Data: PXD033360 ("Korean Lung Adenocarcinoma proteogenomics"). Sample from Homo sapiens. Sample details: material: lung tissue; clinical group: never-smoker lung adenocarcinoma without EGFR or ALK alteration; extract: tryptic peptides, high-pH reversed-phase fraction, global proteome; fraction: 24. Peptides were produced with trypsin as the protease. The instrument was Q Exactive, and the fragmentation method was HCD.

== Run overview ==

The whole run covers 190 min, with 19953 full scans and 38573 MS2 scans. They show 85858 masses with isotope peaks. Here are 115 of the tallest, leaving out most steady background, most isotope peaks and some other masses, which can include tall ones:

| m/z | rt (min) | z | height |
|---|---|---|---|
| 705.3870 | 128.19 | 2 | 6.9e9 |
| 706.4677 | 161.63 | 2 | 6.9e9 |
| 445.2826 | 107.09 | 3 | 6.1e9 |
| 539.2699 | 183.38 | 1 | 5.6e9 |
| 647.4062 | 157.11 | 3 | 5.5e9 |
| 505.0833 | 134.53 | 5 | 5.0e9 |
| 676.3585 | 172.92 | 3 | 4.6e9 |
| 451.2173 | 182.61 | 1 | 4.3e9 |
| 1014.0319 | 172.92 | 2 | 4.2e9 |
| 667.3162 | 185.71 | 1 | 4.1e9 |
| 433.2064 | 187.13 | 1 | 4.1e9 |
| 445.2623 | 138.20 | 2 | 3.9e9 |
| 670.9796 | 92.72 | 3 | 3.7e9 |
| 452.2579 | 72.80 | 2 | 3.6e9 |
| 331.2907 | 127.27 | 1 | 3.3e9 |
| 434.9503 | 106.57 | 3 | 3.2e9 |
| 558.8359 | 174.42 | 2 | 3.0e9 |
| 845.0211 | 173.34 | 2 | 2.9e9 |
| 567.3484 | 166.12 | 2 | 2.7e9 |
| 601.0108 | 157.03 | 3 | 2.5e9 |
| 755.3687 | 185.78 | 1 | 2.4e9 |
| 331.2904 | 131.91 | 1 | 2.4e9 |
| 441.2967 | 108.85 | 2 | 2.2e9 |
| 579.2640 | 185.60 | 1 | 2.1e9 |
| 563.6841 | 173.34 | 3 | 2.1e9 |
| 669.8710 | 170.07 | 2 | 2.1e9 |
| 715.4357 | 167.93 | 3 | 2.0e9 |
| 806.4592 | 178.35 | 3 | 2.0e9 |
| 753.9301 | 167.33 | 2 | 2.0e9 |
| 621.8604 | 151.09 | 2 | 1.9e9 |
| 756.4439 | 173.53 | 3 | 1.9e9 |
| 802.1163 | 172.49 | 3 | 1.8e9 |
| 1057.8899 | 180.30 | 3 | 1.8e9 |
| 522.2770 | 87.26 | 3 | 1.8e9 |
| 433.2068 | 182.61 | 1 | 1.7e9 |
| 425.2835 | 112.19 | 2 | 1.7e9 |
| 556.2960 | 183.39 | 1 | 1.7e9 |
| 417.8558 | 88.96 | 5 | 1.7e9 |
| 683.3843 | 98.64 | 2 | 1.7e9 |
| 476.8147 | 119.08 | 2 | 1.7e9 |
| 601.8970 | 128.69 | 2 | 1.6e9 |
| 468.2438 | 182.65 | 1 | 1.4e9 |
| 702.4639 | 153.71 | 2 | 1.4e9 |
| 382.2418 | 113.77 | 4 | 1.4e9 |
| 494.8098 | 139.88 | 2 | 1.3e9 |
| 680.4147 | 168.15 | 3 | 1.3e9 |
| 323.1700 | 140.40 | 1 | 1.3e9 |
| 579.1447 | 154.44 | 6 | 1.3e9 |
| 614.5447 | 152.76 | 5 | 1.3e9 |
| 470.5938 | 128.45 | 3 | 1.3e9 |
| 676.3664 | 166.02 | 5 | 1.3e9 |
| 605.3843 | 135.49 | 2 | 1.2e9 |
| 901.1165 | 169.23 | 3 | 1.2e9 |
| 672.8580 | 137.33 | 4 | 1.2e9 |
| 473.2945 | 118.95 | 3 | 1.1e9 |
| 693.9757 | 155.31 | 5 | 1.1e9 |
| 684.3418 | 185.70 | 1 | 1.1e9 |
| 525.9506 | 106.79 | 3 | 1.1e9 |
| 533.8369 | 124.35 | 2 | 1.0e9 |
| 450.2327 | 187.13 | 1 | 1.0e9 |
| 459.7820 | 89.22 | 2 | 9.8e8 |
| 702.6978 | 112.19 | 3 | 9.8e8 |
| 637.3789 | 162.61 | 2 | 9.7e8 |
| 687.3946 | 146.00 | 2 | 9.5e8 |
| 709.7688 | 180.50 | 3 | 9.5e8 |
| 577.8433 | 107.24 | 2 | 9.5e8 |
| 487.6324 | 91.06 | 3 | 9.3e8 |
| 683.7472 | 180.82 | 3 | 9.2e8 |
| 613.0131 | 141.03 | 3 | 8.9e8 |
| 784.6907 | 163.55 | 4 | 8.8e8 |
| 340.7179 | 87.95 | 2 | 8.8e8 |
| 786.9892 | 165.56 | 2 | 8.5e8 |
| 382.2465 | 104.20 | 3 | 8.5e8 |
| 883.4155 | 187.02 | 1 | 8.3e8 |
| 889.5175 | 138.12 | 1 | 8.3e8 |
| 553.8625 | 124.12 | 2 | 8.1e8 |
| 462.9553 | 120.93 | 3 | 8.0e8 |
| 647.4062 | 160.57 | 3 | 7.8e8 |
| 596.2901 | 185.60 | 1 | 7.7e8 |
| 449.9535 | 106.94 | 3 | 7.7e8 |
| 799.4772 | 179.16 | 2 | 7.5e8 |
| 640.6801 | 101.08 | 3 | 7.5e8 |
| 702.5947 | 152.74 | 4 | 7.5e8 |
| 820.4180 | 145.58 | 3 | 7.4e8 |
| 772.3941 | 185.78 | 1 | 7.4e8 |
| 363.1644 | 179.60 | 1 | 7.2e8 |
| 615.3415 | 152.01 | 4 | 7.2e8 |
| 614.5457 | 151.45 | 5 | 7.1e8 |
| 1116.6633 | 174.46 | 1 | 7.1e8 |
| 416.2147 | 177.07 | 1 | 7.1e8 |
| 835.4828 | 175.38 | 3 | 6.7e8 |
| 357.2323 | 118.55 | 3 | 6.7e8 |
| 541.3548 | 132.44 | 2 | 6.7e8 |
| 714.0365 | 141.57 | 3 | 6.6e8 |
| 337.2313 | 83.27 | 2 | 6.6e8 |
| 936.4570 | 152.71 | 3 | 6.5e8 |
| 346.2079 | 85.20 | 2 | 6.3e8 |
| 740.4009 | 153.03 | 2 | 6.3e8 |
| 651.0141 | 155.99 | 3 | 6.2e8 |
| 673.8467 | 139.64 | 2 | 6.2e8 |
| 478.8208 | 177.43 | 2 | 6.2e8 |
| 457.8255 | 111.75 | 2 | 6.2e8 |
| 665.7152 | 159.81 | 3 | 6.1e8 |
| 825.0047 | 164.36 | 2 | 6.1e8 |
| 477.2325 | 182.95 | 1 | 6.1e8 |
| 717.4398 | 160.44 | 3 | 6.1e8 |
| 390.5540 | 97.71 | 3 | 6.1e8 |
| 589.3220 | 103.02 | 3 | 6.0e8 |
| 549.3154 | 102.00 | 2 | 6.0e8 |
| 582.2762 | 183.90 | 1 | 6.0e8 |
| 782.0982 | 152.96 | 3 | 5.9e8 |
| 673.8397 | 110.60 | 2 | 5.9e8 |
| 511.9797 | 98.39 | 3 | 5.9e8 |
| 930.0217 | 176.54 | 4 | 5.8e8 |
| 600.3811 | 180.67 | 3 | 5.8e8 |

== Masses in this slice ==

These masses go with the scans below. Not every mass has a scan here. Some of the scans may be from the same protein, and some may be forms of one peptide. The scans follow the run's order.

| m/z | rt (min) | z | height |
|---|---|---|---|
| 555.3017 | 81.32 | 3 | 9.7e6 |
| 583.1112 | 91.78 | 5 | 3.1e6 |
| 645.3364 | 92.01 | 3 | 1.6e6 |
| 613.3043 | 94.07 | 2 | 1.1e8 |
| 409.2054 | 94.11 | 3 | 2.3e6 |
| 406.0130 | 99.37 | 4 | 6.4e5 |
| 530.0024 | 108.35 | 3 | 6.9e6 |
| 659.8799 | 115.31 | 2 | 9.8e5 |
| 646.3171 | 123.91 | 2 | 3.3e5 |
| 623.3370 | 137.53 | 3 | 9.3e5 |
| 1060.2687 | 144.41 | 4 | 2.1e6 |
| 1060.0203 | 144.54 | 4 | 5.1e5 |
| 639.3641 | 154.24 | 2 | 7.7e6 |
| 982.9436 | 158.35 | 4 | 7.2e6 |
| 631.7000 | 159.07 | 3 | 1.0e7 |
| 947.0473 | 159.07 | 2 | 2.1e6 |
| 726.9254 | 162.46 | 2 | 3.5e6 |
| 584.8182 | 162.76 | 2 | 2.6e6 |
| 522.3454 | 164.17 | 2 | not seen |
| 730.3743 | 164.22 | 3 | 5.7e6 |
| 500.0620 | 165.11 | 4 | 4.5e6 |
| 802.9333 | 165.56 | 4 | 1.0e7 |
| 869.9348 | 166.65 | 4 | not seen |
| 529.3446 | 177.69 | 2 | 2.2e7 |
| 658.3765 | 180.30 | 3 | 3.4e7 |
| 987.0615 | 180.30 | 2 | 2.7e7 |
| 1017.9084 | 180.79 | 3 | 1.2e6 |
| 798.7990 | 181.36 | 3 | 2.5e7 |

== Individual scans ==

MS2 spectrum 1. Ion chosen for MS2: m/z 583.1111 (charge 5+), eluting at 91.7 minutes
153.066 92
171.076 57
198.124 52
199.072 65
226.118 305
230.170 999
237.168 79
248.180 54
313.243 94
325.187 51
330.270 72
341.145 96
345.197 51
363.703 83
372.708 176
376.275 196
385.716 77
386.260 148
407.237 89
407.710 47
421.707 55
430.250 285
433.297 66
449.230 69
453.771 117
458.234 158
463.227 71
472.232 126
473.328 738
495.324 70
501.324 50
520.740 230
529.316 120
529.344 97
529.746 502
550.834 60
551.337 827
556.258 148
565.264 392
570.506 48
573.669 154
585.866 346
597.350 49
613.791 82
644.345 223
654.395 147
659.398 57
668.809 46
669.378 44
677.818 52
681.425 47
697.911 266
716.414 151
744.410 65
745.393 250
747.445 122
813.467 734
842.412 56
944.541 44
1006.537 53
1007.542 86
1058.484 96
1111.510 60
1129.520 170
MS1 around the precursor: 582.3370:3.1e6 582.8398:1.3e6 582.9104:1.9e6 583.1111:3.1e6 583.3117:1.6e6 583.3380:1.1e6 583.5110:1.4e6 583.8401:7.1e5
Peak identities: 376.275 y1 +K(tmt) | 473.328 y2 +P | 237.168 y2++ | 659.398 y4 +GE | 716.414 y5 +G | 813.467 y6 +P | 407.237 y6++ | 585.866 y7++ +K(tmt) | 654.395 y8++ +H | 697.911 y9++ +S | 747.445 y10++ +V | 573.669 y12+++ +PQ | 597.350 y13+++ +A | 669.378 y15+++ +TD | 430.250 b2 +(tmt)-AE | 529.316 b3 +V | 644.345 b4 +D | 842.412 b6-CH4SO | 1058.484 b8-CH4SO | 1129.520 b9-CH4SO | 501.324 a3 | 325.187 PQV internal | 341.145 PGGE internal | 681.425 VSHK(tmt) internal | 230.170 cleaved tag
Hits:
1. (tmt)-AEVDM(ox)DTDAPQVSHK(tmt)PGGEPK(tmt) (prob. 90%)
Source protein: Cytoplasmic dynein 1 heavy chain 1 (DYNC1H1, Q14204)

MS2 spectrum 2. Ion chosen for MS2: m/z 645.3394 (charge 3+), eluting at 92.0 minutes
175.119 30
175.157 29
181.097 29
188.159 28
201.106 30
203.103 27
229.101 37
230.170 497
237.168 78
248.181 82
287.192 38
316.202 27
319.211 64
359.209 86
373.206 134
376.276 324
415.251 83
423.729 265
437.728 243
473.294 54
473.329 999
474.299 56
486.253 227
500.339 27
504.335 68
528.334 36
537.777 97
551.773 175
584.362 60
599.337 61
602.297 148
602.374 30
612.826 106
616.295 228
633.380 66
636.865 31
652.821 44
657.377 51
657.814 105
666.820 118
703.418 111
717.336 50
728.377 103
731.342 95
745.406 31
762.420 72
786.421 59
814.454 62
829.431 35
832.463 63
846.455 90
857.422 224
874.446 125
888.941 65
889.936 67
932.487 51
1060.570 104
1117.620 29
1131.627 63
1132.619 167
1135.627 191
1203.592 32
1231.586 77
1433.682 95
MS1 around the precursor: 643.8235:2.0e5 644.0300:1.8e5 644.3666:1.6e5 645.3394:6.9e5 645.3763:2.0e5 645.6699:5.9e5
Peak identities: 376.276 y1 +K(tmt) | 473.329 y2 +P | 237.168 y2++ | 602.374 y3 +E | 703.418 y4 +T | 832.463 y5 +E | 359.209 b1 +(tmt)-E | 745.406 b4 +RTE | 373.206 b4++ | 874.446 b5 +E | 437.728 b5++ | 486.253 b6++ +P | 551.773 b7++ +M | 1231.586 b8 +E | 616.295 b8++ | 666.820 b9++ +T | 731.342 b10++ +E | 584.362 y3-H2O | 814.454 y5-H2O | 599.337 b3-NH3 | 728.377 b4-NH3 | 857.422 b5-NH3 | 657.814 b9-H2O++ | 846.455 a5 | 1203.592 a8 | 201.106 PM-CO internal | 229.101 PM internal | 230.170 cleaved tag
Hits:
1. (tmt)-ERTEEPMETEPK(tmt) (prob. 99%)
Source protein: Chromodomain-helicase-DNA-binding protein 4 (CHD4, Q14839)
Probable co-eluting peptide: (tmt)-GQIEEQK(tmt), charge 2, m/z 645.38; its peaks: 415.251 b2 | 504.335 y2 | 528.334 b3 | 633.380 y3 | 657.377 b4 | 762.420 y4 | 786.421 b5

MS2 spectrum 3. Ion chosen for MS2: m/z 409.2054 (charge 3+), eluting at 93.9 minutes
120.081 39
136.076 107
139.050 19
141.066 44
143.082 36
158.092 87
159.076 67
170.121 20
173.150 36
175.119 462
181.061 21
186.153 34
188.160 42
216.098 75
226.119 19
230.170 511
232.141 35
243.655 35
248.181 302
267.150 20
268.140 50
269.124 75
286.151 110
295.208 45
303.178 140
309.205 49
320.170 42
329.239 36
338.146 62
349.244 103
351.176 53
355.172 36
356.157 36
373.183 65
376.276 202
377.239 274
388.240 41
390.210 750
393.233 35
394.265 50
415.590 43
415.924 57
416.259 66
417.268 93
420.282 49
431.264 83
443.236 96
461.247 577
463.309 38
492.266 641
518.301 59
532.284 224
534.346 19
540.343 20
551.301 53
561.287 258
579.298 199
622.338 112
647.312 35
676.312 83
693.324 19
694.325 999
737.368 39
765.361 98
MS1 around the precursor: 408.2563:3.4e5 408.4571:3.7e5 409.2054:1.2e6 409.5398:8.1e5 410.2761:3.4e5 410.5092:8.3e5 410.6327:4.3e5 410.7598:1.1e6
Peak identities: 175.119 y1 +R | 303.178 y2 +Q | 390.210 y3 +S | 461.247 y4 +A | 532.284 y5 +A | 647.312 y6 +D | 377.239 b1 +(tmt)-F | 492.266 b2 +D | 579.298 b3 +S | 694.325 b4 +D | 765.361 b5 +A | 158.092 y1-NH3 | 286.151 y2-NH3 | 373.183 y3-NH3 | 443.236 y4-H2O | 561.287 b3-H2O | 676.312 b4-H2O | 349.244 a1 | 551.301 a3 | 737.368 a5 | 141.066 AS-H2O internal | 143.082 AA internal | 159.076 AS internal | 216.098 SQ internal | 120.081 immonium F | 230.170 cleaved tag
Hits:
1. (tmt)-FDSDAASQR (prob. 99%)
Source protein: HLA class I histocompatibility antigen, A alpha chain (HLA-A, P04439)

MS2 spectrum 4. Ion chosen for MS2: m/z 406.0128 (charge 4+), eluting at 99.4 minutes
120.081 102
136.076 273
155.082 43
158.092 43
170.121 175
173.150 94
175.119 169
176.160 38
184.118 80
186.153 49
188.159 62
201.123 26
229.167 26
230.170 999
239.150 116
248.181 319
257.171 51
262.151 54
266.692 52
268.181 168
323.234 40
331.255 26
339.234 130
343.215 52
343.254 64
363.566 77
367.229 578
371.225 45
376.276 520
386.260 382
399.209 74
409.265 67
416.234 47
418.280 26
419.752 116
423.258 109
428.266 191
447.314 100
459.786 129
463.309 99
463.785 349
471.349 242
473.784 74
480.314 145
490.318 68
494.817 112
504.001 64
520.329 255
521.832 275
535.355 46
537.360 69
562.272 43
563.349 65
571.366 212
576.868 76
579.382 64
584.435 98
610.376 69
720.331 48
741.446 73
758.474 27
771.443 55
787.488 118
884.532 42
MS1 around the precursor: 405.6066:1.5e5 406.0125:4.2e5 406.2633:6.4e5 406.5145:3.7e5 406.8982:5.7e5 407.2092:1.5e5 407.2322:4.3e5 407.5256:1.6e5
Peak identities: 376.276 y1 +K(tmt) | 463.309 y2 +S | 520.329 y3 +G | 787.488 y6 +PGL | 521.832 y8++ +VR | 571.366 y9++ +V | 367.229 b1 +(tmt)-H | 184.118 b1++ | 480.314 b2 +L | 579.382 b3 +V | 494.817 b7++ | 463.785 y7-NH3++ | 409.265 b5-NH3++ | 339.234 a1 | 230.170 cleaved tag
Hits:
1. (tmt)-HLVVRPGLGSK(tmt) (prob. 99%)
Source protein: Chromodomain-helicase-DNA-binding protein 4 (CHD4, Q14839) (or a close relative)

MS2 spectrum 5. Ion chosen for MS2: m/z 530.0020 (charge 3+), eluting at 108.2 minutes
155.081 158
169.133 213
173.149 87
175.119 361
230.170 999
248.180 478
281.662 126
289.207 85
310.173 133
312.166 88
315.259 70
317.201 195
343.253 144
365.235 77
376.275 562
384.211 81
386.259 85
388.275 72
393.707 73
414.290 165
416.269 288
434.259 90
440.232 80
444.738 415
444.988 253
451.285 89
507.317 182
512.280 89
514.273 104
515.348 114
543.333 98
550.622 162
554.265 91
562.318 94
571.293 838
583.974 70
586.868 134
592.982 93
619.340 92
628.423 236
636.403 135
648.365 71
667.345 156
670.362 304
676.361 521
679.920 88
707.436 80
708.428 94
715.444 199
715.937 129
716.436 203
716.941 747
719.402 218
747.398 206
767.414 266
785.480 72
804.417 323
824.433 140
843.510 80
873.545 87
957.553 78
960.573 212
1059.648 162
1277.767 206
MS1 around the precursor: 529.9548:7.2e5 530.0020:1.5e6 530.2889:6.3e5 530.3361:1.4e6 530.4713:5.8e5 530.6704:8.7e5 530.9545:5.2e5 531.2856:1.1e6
Peak identities: 175.119 y1 +R | 873.545 y6 | 960.573 y7 +S | 1059.648 y8 +V | 586.868 y9++ +L | 636.403 y10++ +V | 317.201 b1 +(tmt)-S | 416.269 b2 +V | 628.423 b4 +LV | 715.444 b5 +S | 843.510 b7 +AG | 957.553 b8 +N | 707.436 b10++ +VK(tmt) | 515.348 y2-NH3 | 785.480 y5-NH3 | 289.207 a1 | 388.275 a2 | 230.170 cleaved tag
Hits:
1. (tmt)-SVLVSAGNVK(tmt)R (prob. 99%)
Source protein: Cytoplasmic dynein 1 heavy chain 1 (DYNC1H1, Q14204)

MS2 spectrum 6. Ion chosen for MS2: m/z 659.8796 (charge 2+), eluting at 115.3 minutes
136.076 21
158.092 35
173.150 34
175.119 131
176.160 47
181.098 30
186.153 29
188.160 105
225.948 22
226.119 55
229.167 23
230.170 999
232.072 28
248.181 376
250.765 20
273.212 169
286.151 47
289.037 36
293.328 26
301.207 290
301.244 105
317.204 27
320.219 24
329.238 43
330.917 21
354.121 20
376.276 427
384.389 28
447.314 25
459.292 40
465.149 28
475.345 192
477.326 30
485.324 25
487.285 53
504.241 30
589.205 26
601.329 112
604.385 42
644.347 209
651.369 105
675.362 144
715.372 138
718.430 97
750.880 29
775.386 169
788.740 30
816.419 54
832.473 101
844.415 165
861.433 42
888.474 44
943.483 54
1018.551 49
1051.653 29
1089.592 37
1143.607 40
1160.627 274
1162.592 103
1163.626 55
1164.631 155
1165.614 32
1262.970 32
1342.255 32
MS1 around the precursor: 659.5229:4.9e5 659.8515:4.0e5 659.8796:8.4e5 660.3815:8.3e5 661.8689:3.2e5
Peak identities: 376.276 y1 +K(tmt) | 475.345 y2 +V | 604.385 y3 +E | 718.430 y4 +N | 832.473 y5 +N | 1018.551 y6 +W | 301.207 b1 +(tmt)-A | 487.285 b2 +W | 601.329 b3 +N | 715.372 b4 +N | 844.415 b5 +E | 943.483 b6 +V | 273.212 a1 | 459.292 a2 | 816.419 a5 | 651.369 prec-NH3++ | 230.170 cleaved tag
Hits:
1. (tmt)-AWNNEVK(tmt) (prob. 99%)
Source protein: Alpha-aminoadipic semialdehyde dehydrogenase (ALDH7A1, P49419)

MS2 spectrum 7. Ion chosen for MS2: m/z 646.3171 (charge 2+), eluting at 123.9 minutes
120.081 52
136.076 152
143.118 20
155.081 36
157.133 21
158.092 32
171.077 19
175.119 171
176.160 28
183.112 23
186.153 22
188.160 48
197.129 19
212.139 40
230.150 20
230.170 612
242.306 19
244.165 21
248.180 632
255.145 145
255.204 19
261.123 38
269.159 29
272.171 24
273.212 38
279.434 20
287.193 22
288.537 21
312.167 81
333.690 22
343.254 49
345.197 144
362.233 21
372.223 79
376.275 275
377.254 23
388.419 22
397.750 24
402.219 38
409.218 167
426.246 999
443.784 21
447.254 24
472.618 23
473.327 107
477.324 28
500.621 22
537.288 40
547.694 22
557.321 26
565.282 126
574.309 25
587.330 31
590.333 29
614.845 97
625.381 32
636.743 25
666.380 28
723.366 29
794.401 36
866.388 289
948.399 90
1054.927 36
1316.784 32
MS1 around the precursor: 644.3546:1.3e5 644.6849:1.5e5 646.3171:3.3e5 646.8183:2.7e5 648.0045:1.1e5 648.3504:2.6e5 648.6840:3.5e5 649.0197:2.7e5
Peak identities: 175.119 y1 +R | 272.171 y2 +P | 426.246 y4 +PG | 345.197 b1 +(tmt)-D | 402.219 b2 +G | 565.282 b3 +Y | 866.388 b5 +WD | 158.092 y1-NH3 | 255.145 y2-NH3 | 312.167 y3-NH3 | 409.218 y4-NH3 | 537.288 a3 | 155.081 PG internal | 136.076 immonium Y | 230.170 cleaved tag
Hits:
1. (tmt)-DGYWDPGPR (prob. 95%)
Source protein: Phospholipid-transporting ATPase ABCA1 (ABCA1, O95477)

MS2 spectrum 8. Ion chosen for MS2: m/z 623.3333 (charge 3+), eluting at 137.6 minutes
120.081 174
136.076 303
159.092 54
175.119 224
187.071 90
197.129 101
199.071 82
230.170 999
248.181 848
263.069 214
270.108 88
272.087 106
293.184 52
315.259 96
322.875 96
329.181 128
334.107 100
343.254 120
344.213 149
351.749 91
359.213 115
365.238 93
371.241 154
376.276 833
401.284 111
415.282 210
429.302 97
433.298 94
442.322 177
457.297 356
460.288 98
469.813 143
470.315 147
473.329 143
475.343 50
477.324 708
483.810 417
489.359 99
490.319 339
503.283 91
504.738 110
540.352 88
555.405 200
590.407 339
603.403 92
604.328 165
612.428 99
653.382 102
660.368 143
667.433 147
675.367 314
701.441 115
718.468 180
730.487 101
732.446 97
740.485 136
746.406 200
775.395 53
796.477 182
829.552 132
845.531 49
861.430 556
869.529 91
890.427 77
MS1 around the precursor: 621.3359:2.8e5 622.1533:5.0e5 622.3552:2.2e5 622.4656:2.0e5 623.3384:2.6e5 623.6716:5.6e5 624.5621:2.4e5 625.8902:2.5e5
Peak identities: 376.276 y1 +K(tmt) | 477.324 y2 +T | 590.407 y3 +I | 718.468 y4 +Q | 503.283 b2 +(tmt)-SW | 604.328 b3 +T | 675.367 b4 +A | 746.406 b5 +A | 861.430 b6 +D | 701.441 y4-NH3 | 334.107 ADM(ox) internal | 159.092 immonium W | 230.170 cleaved tag
Hits:
1. (tmt)-SWTAADM(ox)AAQITK(tmt) (prob. 90%)
Source protein: HLA class I histocompatibility antigen, A alpha chain (HLA-A, P04439) (or a close relative)

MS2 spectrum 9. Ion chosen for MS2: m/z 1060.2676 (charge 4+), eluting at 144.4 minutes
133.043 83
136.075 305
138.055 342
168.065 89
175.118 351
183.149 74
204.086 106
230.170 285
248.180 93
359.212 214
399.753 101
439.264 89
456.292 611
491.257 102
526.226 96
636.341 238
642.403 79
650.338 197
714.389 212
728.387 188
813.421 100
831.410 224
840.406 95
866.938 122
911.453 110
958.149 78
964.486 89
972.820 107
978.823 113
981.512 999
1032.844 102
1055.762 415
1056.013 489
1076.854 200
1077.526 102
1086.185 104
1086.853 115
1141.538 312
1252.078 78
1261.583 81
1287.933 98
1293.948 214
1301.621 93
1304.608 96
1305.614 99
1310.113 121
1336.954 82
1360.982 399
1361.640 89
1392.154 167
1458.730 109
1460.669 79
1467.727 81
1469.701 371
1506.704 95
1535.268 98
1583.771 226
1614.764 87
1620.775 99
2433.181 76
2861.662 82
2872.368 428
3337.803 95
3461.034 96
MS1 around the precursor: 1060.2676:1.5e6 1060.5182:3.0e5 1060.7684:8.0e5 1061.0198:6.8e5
Peak identities: 175.118 y1 +R | 456.292 y4 +PIA | 813.421 y7 +NNE | 981.512 y9 +PA | 491.257 y9++ | 1141.538 y10 +C(cam) | 1304.608 y11 +Y | 1506.704 y13 +TT | 1392.154 y25++ | 359.212 b1 +(tmt)-E | 642.403 b4 +LGL | 399.753 b5++ +R | 650.338 b9++ | 728.387 b11++ +GV | 1310.113 b22++ | 911.453 b23+++ +I | 1467.727 b25++ +TT | 978.823 b25+++ | 1261.583 b32+++ | 1293.948 b33+++ +P | 439.264 y4-NH3 | 964.486 y9-NH3 | 1252.078 b21-NH3++ | 1301.621 b22-NH3++ | 1458.730 b25-H2O++ | 1620.775 b27-NH3++ | 1055.762 prec-H2O++++ | 1056.013 prec-NH3++++ | 526.226 PANNE internal | 133.043 immonium C(cam) | 136.075 immonium Y | 230.170 cleaved tag | 1305.614 y11 isotope
Hits:
1. (tmt)-ELGLREENEGVYN(deam)GSWGGRGEVITTYC(cam)PANNEPIAR (prob. 20%)
2. (tmt)-ELGLREENEGVYNGSWGGR(cit)GEVITTYC(cam)PANNEPIAR (prob. 10%)
3. (tmt)-ELGLREENEGVYNGSWGGRGEVITTYC(cam)PANNEPIAR picked at isotope +1 (prob. 5%)
4. anything else (prob. 65%)
Source protein: Alpha-aminoadipic semialdehyde dehydrogenase (ALDH7A1, P49419), if the peptide is right

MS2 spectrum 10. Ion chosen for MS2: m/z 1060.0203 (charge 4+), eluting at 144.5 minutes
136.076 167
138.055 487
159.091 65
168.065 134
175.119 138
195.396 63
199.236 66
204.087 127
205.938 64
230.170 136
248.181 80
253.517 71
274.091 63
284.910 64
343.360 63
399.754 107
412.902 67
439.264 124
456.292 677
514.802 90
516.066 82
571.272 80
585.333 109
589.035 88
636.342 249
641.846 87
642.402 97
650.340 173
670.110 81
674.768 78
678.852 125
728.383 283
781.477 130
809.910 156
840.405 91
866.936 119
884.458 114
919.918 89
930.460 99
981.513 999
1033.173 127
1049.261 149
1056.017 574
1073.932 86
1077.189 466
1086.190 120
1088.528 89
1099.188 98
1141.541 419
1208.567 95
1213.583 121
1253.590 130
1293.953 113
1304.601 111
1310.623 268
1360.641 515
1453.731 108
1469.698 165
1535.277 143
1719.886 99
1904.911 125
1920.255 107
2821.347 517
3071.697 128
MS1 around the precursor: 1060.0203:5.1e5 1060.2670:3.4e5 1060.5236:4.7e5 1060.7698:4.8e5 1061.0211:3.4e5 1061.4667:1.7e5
Peak identities: 175.119 y1 +R | 456.292 y4 +PIA | 585.333 y5 +E | 884.458 y8 +ANN | 981.513 y9 +P | 1141.541 y10 +C(cam) | 571.272 y10++ | 1304.601 y11 +Y | 1904.911 y17 | 1469.698 y27++ | 642.402 b4 | 399.754 b5++ +R | 650.340 b9++ | 678.852 b10++ +G | 728.383 b11++ +V | 809.910 b12++ +Y | 866.936 b13++ +N | 840.405 b21+++ | 1086.190 b27+++ | 439.264 y4-NH3 | 781.477 b5-NH3 | 136.076 immonium Y | 159.091 immonium W | 230.170 cleaved tag
Hits:
1. (tmt)-ELGLREENEGVYNGSWGGRGEVITTYC(cam)PANNEPIAR (prob. 90%)
Source protein: Alpha-aminoadipic semialdehyde dehydrogenase (ALDH7A1, P49419)

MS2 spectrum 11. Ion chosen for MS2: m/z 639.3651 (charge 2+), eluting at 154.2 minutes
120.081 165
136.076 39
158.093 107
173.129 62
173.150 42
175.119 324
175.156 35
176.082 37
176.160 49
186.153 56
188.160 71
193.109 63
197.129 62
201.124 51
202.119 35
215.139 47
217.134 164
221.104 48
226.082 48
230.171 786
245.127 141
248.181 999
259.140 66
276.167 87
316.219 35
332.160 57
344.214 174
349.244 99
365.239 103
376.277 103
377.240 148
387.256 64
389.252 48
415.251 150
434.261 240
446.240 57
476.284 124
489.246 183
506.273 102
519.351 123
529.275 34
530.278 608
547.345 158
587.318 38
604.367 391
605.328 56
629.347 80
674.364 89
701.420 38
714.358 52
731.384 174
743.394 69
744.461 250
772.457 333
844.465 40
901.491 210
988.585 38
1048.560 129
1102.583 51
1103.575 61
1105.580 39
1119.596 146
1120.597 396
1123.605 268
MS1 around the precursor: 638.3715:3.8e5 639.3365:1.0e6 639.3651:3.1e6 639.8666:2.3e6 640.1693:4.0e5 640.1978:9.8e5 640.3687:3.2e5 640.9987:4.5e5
Peak identities: 175.119 y1 +R | 506.273 y4 +PFS | 674.364 y6 +PA | 731.384 y7 +G | 844.465 y8 +L | 901.491 y9 +G | 377.240 b1 +(tmt)-F | 434.261 b2 +G | 547.345 b3 +L | 604.367 b4 +G | 701.420 b5 +P | 772.457 b6 +A | 158.093 y1-NH3 | 245.127 y2-NH3 | 489.246 y4-NH3 | 714.358 y7-NH3 | 349.244 a1 | 519.351 a3 | 744.461 a6 | 332.160 PFS internal | 120.081 immonium F | 230.171 cleaved tag
Hits:
1. (tmt)-FGLGPAPFSR (prob. 99%)
Source protein: Acyl-coenzyme A diphosphatase NUDT19 (NUDT19, A8MXV4)

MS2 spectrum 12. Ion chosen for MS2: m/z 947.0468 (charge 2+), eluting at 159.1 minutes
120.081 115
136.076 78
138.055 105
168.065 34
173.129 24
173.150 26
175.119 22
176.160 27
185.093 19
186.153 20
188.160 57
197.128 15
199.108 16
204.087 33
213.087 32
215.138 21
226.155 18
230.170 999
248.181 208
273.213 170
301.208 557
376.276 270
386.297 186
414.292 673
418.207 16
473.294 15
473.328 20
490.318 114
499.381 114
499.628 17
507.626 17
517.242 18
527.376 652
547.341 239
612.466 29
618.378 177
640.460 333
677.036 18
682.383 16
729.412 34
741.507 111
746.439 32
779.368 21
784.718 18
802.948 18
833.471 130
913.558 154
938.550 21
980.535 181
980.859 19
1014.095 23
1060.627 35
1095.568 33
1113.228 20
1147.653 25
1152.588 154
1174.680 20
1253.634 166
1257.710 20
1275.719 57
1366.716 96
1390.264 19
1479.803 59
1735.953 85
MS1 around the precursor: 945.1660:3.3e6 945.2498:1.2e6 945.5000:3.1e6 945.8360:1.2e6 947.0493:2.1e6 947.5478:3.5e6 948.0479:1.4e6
Peak identities: 376.276 y1 +K(tmt) | 490.318 y2 +N | 547.341 y3 +G | 618.378 y4 +A | 746.439 y5 +Q | 833.471 y6 +S | 980.535 y7 +F | 1095.568 y8 +D | 1152.588 y9 +G | 1253.634 y10 +T | 1366.716 y11 +L | 1479.803 y12 +L | 301.208 b1 +(tmt)-A | 414.292 b2 +L | 527.376 b3 +L | 640.460 b4 +L | 741.507 b5 +T | 913.558 b7 +GD | 1060.627 b8 +F | 1147.653 b9 +S | 1275.719 b10 +Q | 473.294 y2-NH3 | 729.412 y5-NH3 | 1257.710 b10-H2O | 273.213 a1 | 386.297 a2 | 499.381 a3 | 612.466 a4 | 197.128 LT-H2O internal | 215.138 LT internal | 120.081 immonium F | 230.170 cleaved tag
Hits:
1. (tmt)-ALLLTGDFSQAGNK(tmt) (prob. 99%)
Source protein: Large ribosomal subunit protein mL46 (MRPL46, Q9H2W6)

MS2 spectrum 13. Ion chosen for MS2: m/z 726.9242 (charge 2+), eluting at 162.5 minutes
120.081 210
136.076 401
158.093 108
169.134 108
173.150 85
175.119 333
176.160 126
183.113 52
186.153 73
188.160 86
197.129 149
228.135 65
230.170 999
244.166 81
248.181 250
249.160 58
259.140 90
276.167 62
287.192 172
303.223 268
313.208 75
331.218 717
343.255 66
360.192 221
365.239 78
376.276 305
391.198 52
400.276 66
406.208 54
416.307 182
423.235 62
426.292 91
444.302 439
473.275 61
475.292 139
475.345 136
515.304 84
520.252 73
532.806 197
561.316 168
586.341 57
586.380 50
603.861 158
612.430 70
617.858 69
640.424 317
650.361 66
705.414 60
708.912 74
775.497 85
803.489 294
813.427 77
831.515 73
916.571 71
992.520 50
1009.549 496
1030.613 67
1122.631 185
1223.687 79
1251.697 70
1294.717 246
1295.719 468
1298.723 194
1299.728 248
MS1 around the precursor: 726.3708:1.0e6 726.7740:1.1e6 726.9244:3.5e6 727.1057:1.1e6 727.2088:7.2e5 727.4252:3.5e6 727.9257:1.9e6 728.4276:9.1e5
Peak identities: 175.119 y1 +R | 276.167 y2 +T | 423.235 y3 +F | 650.361 y5 +LN | 813.427 y6 +Y | 1009.549 y8 +PV | 1122.631 y9 +L | 331.218 b1 +(tmt)-T | 444.302 b2 +L | 640.424 b4 +PV | 803.489 b5 +Y | 916.571 b6 +L | 1030.613 b7 +N | 158.093 y1-NH3 | 259.140 y2-NH3 | 406.208 y3-NH3 | 520.252 y4-NH3 | 992.520 y8-NH3 | 426.292 b2-H2O | 303.223 a1 | 416.307 a2 | 612.430 a4 | 775.497 a5 | 169.134 PV-CO internal | 197.129 PV internal | 228.135 LN internal | 360.192 PVY internal | 391.198 YLN internal | 473.275 LPVY internal | 120.081 immonium F | 136.076 immonium Y | 230.170 cleaved tag
Hits:
1. (tmt)-TLPVYLNFTR (prob. 99%)
Source protein: Cytoplasmic dynein 1 heavy chain 1 (DYNC1H1, Q14204)

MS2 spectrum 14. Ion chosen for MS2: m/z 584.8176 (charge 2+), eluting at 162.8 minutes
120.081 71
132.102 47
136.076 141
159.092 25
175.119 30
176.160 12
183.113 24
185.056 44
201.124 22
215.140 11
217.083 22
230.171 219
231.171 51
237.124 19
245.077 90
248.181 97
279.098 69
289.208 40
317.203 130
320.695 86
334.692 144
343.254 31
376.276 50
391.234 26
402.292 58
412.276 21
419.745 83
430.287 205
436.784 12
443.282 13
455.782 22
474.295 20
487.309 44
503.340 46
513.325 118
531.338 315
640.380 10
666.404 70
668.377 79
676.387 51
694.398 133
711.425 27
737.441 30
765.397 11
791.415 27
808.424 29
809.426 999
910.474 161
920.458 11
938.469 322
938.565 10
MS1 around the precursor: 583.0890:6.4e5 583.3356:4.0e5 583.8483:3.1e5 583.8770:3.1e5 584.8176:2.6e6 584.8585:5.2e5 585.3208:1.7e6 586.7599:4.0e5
Peak identities: 132.102 y1 +I | 231.171 y2 +V | 317.203 b1 +(tmt)-S | 430.287 b2 +L | 531.338 b3 +T | 694.398 b4 +Y | 809.426 b5 +D | 938.469 b6 +E | 412.276 b2-H2O | 513.325 b3-H2O | 676.387 b4-H2O | 791.415 b5-H2O | 920.458 b6-H2O | 289.208 a1 | 402.292 a2 | 503.340 a3 | 666.404 a4 | 910.474 a6 | 215.140 LT internal | 217.083 DE-CO internal | 245.077 DE internal | 279.098 YD internal | 136.076 immonium Y | 230.171 cleaved tag
Hits:
1. (tmt)-SLTYDEVI (prob. 99%)
Source protein: Mitogen-activated protein kinase 14 (MAPK14, Q16539)

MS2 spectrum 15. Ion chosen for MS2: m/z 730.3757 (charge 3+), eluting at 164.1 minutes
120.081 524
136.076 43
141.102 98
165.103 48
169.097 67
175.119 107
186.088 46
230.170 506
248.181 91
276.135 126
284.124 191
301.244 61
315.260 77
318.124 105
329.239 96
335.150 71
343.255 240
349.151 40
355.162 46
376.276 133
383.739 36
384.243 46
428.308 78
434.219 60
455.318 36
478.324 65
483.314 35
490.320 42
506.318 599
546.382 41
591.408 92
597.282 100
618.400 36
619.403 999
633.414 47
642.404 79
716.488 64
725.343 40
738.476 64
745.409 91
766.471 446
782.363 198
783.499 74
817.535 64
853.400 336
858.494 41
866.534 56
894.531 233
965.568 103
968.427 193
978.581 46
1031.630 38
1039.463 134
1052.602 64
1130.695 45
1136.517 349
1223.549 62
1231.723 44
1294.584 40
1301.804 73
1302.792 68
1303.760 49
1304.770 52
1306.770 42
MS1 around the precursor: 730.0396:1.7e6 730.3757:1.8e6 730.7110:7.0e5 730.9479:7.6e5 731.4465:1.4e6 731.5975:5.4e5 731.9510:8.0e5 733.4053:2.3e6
Peak identities: no assignments
Hits: none found
A peptide near this m/z would explain some peaks: (tmt)-VVVDALSGLK(tmt), charge 2, m/z 729.97; its peaks: 376.276 y1 | 428.308 b2 | 546.382 y3 | 633.414 y4 | 642.404 b4 | 817.535 y6 | 1031.630 y8 | 1130.695 y9

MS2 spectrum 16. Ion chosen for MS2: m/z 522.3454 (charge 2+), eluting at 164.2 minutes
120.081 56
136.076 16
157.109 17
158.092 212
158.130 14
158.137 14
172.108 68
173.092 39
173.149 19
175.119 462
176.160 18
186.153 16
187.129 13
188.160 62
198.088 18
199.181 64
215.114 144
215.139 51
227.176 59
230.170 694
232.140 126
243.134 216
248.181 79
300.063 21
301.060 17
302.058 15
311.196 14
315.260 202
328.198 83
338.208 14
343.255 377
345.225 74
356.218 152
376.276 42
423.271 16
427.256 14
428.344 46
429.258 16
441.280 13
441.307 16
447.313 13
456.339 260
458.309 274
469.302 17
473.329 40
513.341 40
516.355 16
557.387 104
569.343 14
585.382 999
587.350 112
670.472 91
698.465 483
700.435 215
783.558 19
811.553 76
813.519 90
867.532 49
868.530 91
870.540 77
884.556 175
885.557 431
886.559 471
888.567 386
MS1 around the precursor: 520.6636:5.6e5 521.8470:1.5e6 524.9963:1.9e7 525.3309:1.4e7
Peak identities: no assignments
Hits: not identified

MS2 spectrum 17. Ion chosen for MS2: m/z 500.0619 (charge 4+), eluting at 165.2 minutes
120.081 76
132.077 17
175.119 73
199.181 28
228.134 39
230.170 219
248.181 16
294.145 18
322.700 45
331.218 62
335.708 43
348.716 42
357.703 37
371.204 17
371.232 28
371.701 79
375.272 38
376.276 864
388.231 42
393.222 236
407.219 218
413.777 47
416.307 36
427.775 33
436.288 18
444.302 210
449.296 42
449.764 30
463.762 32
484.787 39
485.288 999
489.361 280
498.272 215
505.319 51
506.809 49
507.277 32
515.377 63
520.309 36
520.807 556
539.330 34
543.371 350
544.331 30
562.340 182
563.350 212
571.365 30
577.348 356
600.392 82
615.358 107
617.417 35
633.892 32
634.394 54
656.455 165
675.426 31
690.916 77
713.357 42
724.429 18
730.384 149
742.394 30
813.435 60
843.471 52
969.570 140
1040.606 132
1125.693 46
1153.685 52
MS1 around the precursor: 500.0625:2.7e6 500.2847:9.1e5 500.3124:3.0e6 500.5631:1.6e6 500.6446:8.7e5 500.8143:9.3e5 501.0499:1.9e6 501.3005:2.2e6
Peak identities: 376.276 y1 +K(tmt) | 489.361 y2 +L | 617.417 y3 +Q | 371.232 b4++ | 427.775 b5++ +L | 969.570 b6 +D | 485.288 b6++ | 1040.606 b7 +A | 520.807 b7++ | 1153.685 b8 +L | 577.348 b8++ | 633.892 b9++ +L | 690.916 b10++ +N | 600.392 y3-NH3 | 1125.693 y8-H2O | 563.350 y8-H2O++ | 724.429 b4-NH3 | 228.134 NL internal | 230.170 cleaved tag
Hits:
1. (tmt)-LRQNLDALLNQLK(tmt) (prob. 99%)
Source protein: Cytoplasmic dynein 1 heavy chain 1 (DYNC1H1, Q14204)

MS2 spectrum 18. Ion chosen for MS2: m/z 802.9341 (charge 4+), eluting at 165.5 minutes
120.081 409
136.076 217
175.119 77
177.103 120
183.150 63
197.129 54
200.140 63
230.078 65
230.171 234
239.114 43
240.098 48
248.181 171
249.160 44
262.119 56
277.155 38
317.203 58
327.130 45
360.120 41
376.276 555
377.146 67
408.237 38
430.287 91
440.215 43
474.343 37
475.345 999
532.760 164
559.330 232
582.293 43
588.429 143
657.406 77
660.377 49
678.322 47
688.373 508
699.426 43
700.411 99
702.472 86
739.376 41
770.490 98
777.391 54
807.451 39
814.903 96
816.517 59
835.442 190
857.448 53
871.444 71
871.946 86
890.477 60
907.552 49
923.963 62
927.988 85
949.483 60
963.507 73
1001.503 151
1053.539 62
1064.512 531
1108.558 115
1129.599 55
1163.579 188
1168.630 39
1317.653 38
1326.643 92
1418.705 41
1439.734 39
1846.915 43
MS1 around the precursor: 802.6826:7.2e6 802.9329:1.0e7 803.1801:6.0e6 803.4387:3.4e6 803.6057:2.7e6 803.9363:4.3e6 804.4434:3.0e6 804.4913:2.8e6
Peak identities: 376.276 y1 +K(tmt) | 475.345 y2 +V | 588.429 y3 +I | 702.472 y4 +N | 816.517 y5 +N | 317.203 b1 +(tmt)-S | 430.287 b2 +L | 559.330 b3 +E | 688.373 b4 +E | 835.442 b5 +F | 949.483 b6 +N | 1064.512 b7 +D | 1163.579 b8 +V | 1326.643 b9 +Y | 1439.734 b10 +L | 660.377 a4 | 807.451 a5 | 230.078 ND internal | 239.114 TH internal | 249.160 YL-CO internal | 262.119 FN internal | 277.155 YL internal | 377.146 FND internal | 120.081 immonium F | 136.076 immonium Y | 230.171 cleaved tag
Hits:
1. (tmt)-SLEEFNDVYLVTHLM(ox)GADLNNIVK(tmt) (prob. 90%)
Source protein: Mitogen-activated protein kinase 14 (MAPK14, Q16539)

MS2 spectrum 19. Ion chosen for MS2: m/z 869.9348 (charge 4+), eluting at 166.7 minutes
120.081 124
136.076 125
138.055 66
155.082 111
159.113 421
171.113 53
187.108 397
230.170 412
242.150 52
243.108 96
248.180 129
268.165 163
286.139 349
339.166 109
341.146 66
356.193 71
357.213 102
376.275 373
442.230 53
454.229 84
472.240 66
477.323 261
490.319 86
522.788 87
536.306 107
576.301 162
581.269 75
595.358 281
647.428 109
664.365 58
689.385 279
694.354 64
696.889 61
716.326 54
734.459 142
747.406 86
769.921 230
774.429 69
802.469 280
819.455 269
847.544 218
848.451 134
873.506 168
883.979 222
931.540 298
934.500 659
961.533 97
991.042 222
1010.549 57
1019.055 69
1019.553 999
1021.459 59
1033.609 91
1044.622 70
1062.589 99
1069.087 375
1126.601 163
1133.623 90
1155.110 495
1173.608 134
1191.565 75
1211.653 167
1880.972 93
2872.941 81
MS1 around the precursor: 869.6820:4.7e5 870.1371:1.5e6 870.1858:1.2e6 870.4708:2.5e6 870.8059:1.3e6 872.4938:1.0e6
Peak identities: 376.275 y1 +K(tmt) | 536.306 y2 +C(cam) | 664.365 y3 +Q | 576.301 b3 +(tmt)-MNT | 689.385 b4 +L | 802.469 b5 +L | 873.506 b6 +A | 1173.608 b9 +NGE | 747.406 y4-H2O | 848.451 y5-CH4SO | 961.533 y6-CH4SO | 1062.589 y7-CH4SO | 1133.623 y8-CH4SO | 120.081 immonium F | 136.076 immonium Y | 230.170 cleaved tag
Hits:
1. (tmt)-MNTLLANGEVPGLFEGDEYATLM(ox)TQC(cam)K(tmt) (prob. 90%)
Source protein: Cytoplasmic dynein 1 heavy chain 1 (DYNC1H1, Q14204)

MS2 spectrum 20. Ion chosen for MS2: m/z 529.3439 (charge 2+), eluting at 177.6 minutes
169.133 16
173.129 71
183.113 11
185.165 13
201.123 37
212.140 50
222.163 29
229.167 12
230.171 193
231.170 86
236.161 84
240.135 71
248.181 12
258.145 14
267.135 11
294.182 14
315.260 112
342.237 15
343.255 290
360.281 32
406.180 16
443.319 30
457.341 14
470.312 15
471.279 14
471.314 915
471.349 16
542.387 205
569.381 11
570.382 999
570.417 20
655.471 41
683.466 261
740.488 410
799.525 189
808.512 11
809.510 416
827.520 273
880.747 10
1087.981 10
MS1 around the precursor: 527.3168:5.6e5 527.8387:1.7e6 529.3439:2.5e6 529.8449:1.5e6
Peak identities: 231.170 y2 +LV | 343.255 b1 +(tmt)-I | 471.314 b2 +Q | 570.382 b3 +V | 683.466 b4 +L | 740.488 b5 +G | 827.520 b6 +S | 809.510 b6-H2O | 315.260 a1 | 443.319 a2 | 542.387 a3 | 655.471 a4 | 799.525 a6 | 173.129 SL-CO internal | 183.113 SL-H2O internal | 201.123 SL internal | 240.135 LGS-H2O internal | 258.145 LGS internal | 230.171 cleaved tag
Hits:
1. (tmt)-IQVLGSLV (prob. 99%)
Source protein: Alpha-aminoadipic semialdehyde dehydrogenase (ALDH7A1, P49419)

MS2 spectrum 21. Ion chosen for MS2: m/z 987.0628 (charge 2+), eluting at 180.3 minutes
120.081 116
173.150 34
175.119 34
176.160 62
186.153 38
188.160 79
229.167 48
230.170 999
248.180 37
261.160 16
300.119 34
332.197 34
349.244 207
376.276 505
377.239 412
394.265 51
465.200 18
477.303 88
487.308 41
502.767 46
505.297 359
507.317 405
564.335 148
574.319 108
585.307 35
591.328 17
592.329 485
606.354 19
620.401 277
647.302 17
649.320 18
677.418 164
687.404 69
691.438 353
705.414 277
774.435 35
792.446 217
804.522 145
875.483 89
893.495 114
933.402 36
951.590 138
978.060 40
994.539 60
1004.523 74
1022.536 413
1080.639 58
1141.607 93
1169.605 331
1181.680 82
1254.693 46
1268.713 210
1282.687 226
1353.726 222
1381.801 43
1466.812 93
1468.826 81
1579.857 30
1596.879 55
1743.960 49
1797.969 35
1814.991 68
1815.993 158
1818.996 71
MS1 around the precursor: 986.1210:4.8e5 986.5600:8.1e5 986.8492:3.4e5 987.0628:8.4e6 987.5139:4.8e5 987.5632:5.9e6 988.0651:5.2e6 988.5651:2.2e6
Peak identities: 376.276 y1 +K(tmt) | 507.317 y2 +M | 620.401 y3 +L | 691.438 y4 +A | 804.522 y5 +L | 951.590 y6 +F | 1080.639 y7 +E | 1181.680 y8 +T | 1268.713 y9 +S | 1381.801 y10 +I | 1468.826 y11 +S | 1596.879 y12 +Q | 377.239 b1 +(tmt)-F | 505.297 b2 +Q | 592.329 b3 +S | 705.414 b4 +I | 792.446 b5 +S | 893.495 b6 +T | 1022.536 b7 +E | 1169.605 b8 +F | 1282.687 b9 +L | 1353.726 b10 +A | 1466.812 b11 +L | 574.319 b3-H2O | 687.404 b4-H2O | 774.435 b5-H2O | 875.483 b6-H2O | 1004.523 b7-H2O | 349.244 a1 | 477.303 a2 | 564.335 a3 | 677.418 a4 | 994.539 a7 | 1141.607 a8 | 1254.693 a9 | 978.060 prec-H2O++ | 261.160 FL internal | 332.197 FLA internal | 465.200 STEF internal | 120.081 immonium F | 230.170 cleaved tag
Hits:
1. (tmt)-FQSISTEFLALMK(tmt) (prob. 99%)
Source protein: Cytoplasmic dynein 1 heavy chain 1 (DYNC1H1, Q14204)

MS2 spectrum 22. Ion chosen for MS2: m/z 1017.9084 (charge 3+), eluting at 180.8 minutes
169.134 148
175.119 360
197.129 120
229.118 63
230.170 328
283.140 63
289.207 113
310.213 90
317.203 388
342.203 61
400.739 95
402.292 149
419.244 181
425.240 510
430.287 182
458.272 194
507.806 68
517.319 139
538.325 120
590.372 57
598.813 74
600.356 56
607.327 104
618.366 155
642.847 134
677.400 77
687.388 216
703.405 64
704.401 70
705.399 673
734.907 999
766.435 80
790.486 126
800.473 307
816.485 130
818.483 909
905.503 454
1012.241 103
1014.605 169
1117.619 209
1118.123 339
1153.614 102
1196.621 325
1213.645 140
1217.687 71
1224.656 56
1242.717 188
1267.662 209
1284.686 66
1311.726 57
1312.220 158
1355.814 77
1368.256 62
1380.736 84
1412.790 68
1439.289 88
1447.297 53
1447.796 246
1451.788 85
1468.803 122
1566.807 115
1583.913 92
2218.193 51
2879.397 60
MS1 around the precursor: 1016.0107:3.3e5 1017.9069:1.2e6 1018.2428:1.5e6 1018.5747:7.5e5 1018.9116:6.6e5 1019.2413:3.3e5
Peak identities: 175.119 y1 +R | 419.244 y3 +MI | 1213.645 y10 | 607.327 y10++ | 1284.686 y11 +A | 642.847 y11++ | 1468.803 y13 +AI | 734.907 y13++ | 905.503 y16++ +LID | 1117.619 y20++ | 1217.687 y22++ +SL | 1311.726 y24++ +ST | 1368.256 y25++ +I | 317.203 b1 +(tmt)-S | 430.287 b2 +I | 517.319 b3 +S | 618.366 b4 +T | 705.399 b5 +S | 818.483 b6 +L | 1014.605 b8 +PV | 1242.717 b10 +LD | 1583.913 b13 +LID | 1196.621 y10-NH3 | 598.813 y10-NH3++ | 1267.662 y11-NH3 | 1380.736 y12-NH3 | 1451.788 y13-NH3 | 1566.807 y14-NH3 | 600.356 b4-H2O | 687.388 b5-H2O | 800.473 b6-H2O | 289.207 a1 | 402.292 a2 | 590.372 a4 | 677.400 a5 | 790.486 a6 | 1012.241 prec-NH3+++ | 169.134 PV-CO internal | 197.129 PV internal | 229.118 LD internal | 283.140 APN internal | 310.213 LPV internal | 342.203 LDL internal | 425.240 PVLD internal | 538.325 PVLDL internal | 230.170 cleaved tag | 1118.123 y20++ isotope | 1312.220 y24++ isotope
Hits:
1. (tmt)-SISTSLPVLDLIDAIAPNAVRQEMIR (prob. 99%)
Source protein: Plastin-1 (PLS1, Q14651)

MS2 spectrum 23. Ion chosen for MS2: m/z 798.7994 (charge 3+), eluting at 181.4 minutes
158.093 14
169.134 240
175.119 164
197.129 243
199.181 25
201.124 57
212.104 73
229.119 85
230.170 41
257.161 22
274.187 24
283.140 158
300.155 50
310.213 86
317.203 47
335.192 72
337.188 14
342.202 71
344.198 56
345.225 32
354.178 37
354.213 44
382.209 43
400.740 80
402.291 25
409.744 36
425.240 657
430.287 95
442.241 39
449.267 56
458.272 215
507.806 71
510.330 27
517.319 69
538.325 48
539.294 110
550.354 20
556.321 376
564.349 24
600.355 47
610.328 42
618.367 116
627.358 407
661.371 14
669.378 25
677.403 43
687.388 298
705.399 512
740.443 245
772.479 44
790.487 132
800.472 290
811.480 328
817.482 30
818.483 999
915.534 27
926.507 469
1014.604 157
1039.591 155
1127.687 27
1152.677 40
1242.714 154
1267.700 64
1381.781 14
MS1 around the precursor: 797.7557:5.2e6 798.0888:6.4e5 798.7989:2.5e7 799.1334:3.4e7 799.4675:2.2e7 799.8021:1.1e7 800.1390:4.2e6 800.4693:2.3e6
Compared with scan 22, the neutral mass is about 657.33 Da lighter. Recurring here: scan 22's b2, b3, b4, b5, b6, b8, b10 and y1. Shifted by that mass: scan 22's y10 to 556.321 (y5 here), y11 to 627.358 (y6 here), y13 to 811.480 (y8 here).
Peak identities: 175.119 y1 +R | 274.187 y2 +V | 345.225 y3 +A | 556.321 y5 +PN | 627.358 y6 +A | 740.443 y7 +I | 811.480 y8 +A | 926.507 y9 +D | 1039.591 y10 +I | 1152.677 y11 +L | 1267.700 y12 +D | 317.203 b1 +(tmt)-S | 430.287 b2 +I | 517.319 b3 +S | 618.367 b4 +T | 705.399 b5 +S | 818.483 b6 +L | 915.534 b7 +P | 1014.604 b8 +V | 1127.687 b9 +L | 1242.714 b10 +D | 158.093 y1-NH3 | 257.161 y2-NH3 | 442.241 y4-NH3 | 539.294 y5-NH3 | 610.328 y6-NH3 | 600.355 b4-H2O | 687.388 b5-H2O | 800.472 b6-H2O | 402.291 a2 | 677.403 a5 | 790.487 a6 | 169.134 PV-CO internal | 197.129 PV internal | 201.124 IS internal | 212.104 PN internal | 229.119 LD internal | 283.140 APN internal | 300.155 IDA internal | 310.213 LPV internal | 342.202 LDL internal | 354.178 APNA internal | 382.209 PNAV internal | 425.240 PVLD internal | 538.325 PVLDL internal | 230.170 cleaved tag
Hits:
1. (tmt)-SISTSLPVLDLIDAIAPNAVR (prob. 99%)
Source protein: Plastin-1 (PLS1, Q14651)

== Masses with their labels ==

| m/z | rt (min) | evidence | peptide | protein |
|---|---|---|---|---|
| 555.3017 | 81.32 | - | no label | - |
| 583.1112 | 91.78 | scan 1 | (tmt)-AEVDM(ox)DTDAPQVSHK(tmt)PGGEPK(tmt) | DYNC1H1 |
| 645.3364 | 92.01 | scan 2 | (tmt)-ERTEEPMETEPK(tmt) | CHD4 |
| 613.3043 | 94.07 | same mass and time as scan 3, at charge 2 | (tmt)-FDSDAASQR | HLA-A |
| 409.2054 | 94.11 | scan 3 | (tmt)-FDSDAASQR | HLA-A |
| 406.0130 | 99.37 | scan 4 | (tmt)-HLVVRPGLGSK(tmt) | CHD4 (or a close relative) |
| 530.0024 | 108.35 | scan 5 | (tmt)-SVLVSAGNVK(tmt)R | DYNC1H1 |
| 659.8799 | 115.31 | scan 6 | (tmt)-AWNNEVK(tmt) | ALDH7A1 |
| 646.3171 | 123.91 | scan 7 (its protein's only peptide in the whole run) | (tmt)-DGYWDPGPR | ABCA1 (rests on one peptide) |
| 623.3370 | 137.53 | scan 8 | (tmt)-SWTAADM(ox)AAQITK(tmt) | HLA-A (or a close relative) |
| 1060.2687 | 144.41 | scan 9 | (tmt)-ELGLREENEGVYN(deam)GSWGGRGEVITTYC(cam)PANNEPIAR (only a guess) | ALDH7A1, if the peptide is right |
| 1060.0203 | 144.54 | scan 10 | (tmt)-ELGLREENEGVYNGSWGGRGEVITTYC(cam)PANNEPIAR | ALDH7A1 |
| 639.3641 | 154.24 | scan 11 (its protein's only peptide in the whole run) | (tmt)-FGLGPAPFSR | NUDT19 (rests on one peptide) |
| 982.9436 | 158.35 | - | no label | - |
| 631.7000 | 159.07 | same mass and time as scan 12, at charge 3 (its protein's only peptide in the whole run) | (tmt)-ALLLTGDFSQAGNK(tmt) | MRPL46 (rests on one peptide) |
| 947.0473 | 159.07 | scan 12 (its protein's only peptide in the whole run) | (tmt)-ALLLTGDFSQAGNK(tmt) | MRPL46 (rests on one peptide) |
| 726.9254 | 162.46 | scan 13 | (tmt)-TLPVYLNFTR | DYNC1H1 |
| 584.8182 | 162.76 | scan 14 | (tmt)-SLTYDEVI | MAPK14 |
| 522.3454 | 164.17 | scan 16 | no label | - |
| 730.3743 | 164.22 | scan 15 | no label | - |
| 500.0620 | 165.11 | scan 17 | (tmt)-LRQNLDALLNQLK(tmt) | DYNC1H1 |
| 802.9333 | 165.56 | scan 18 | (tmt)-SLEEFNDVYLVTHLM(ox)GADLNNIVK(tmt) | MAPK14 |
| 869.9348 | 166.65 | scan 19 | (tmt)-MNTLLANGEVPGLFEGDEYATLM(ox)TQC(cam)K(tmt) | DYNC1H1 |
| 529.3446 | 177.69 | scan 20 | (tmt)-IQVLGSLV | ALDH7A1 |
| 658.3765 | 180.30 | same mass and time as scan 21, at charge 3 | (tmt)-FQSISTEFLALMK(tmt) | DYNC1H1 |
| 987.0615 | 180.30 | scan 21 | (tmt)-FQSISTEFLALMK(tmt) | DYNC1H1 |
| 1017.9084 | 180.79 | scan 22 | (tmt)-SISTSLPVLDLIDAIAPNAVRQEMIR | PLS1 |
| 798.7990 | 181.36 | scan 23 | (tmt)-SISTSLPVLDLIDAIAPNAVR | PLS1 |

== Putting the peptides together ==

- Scans 1, 5, 13, 17, 19 and 21: 6 peptides of Cytoplasmic dynein 1 heavy chain 1 (DYNC1H1, Q14204). These scans cover residues 934-954, 1359-1371, 1568-1580, 2095-2105, 3008-3034 and 4606-4615 of its 4646 residues.
- Scans 2 and 4: 2 peptides of Chromodomain-helicase-DNA-binding protein 4 (CHD4, Q14839). These scans cover residues 1196-1206 and 1625-1636 of its 1912 residues. 1 of the peptides could also come from a close relative.
- Scans 3 and 8: 2 peptides of HLA class I histocompatibility antigen, A alpha chain (HLA-A, P04439). These scans cover residues 60-68 and 156-168 of its 365 residues. 1 of the peptides could also come from a close relative.
- Scans 6, 10 and 20: 3 peptides of Alpha-aminoadipic semialdehyde dehydrogenase (ALDH7A1, P49419). These scans cover residues 44-79, 125-132 and 446-452 of its 539 residues. Scan 9 may belong here too.
- Scans 14 and 18: 2 peptides of Mitogen-activated protein kinase 14 (MAPK14, Q16539). These scans cover residues 95-118 and 339-346 of its 360 residues.
- Scans 22 and 23: 2 peptides of Plastin-1 (PLS1, Q14651). These scans cover residues 546-571 of its 629 residues.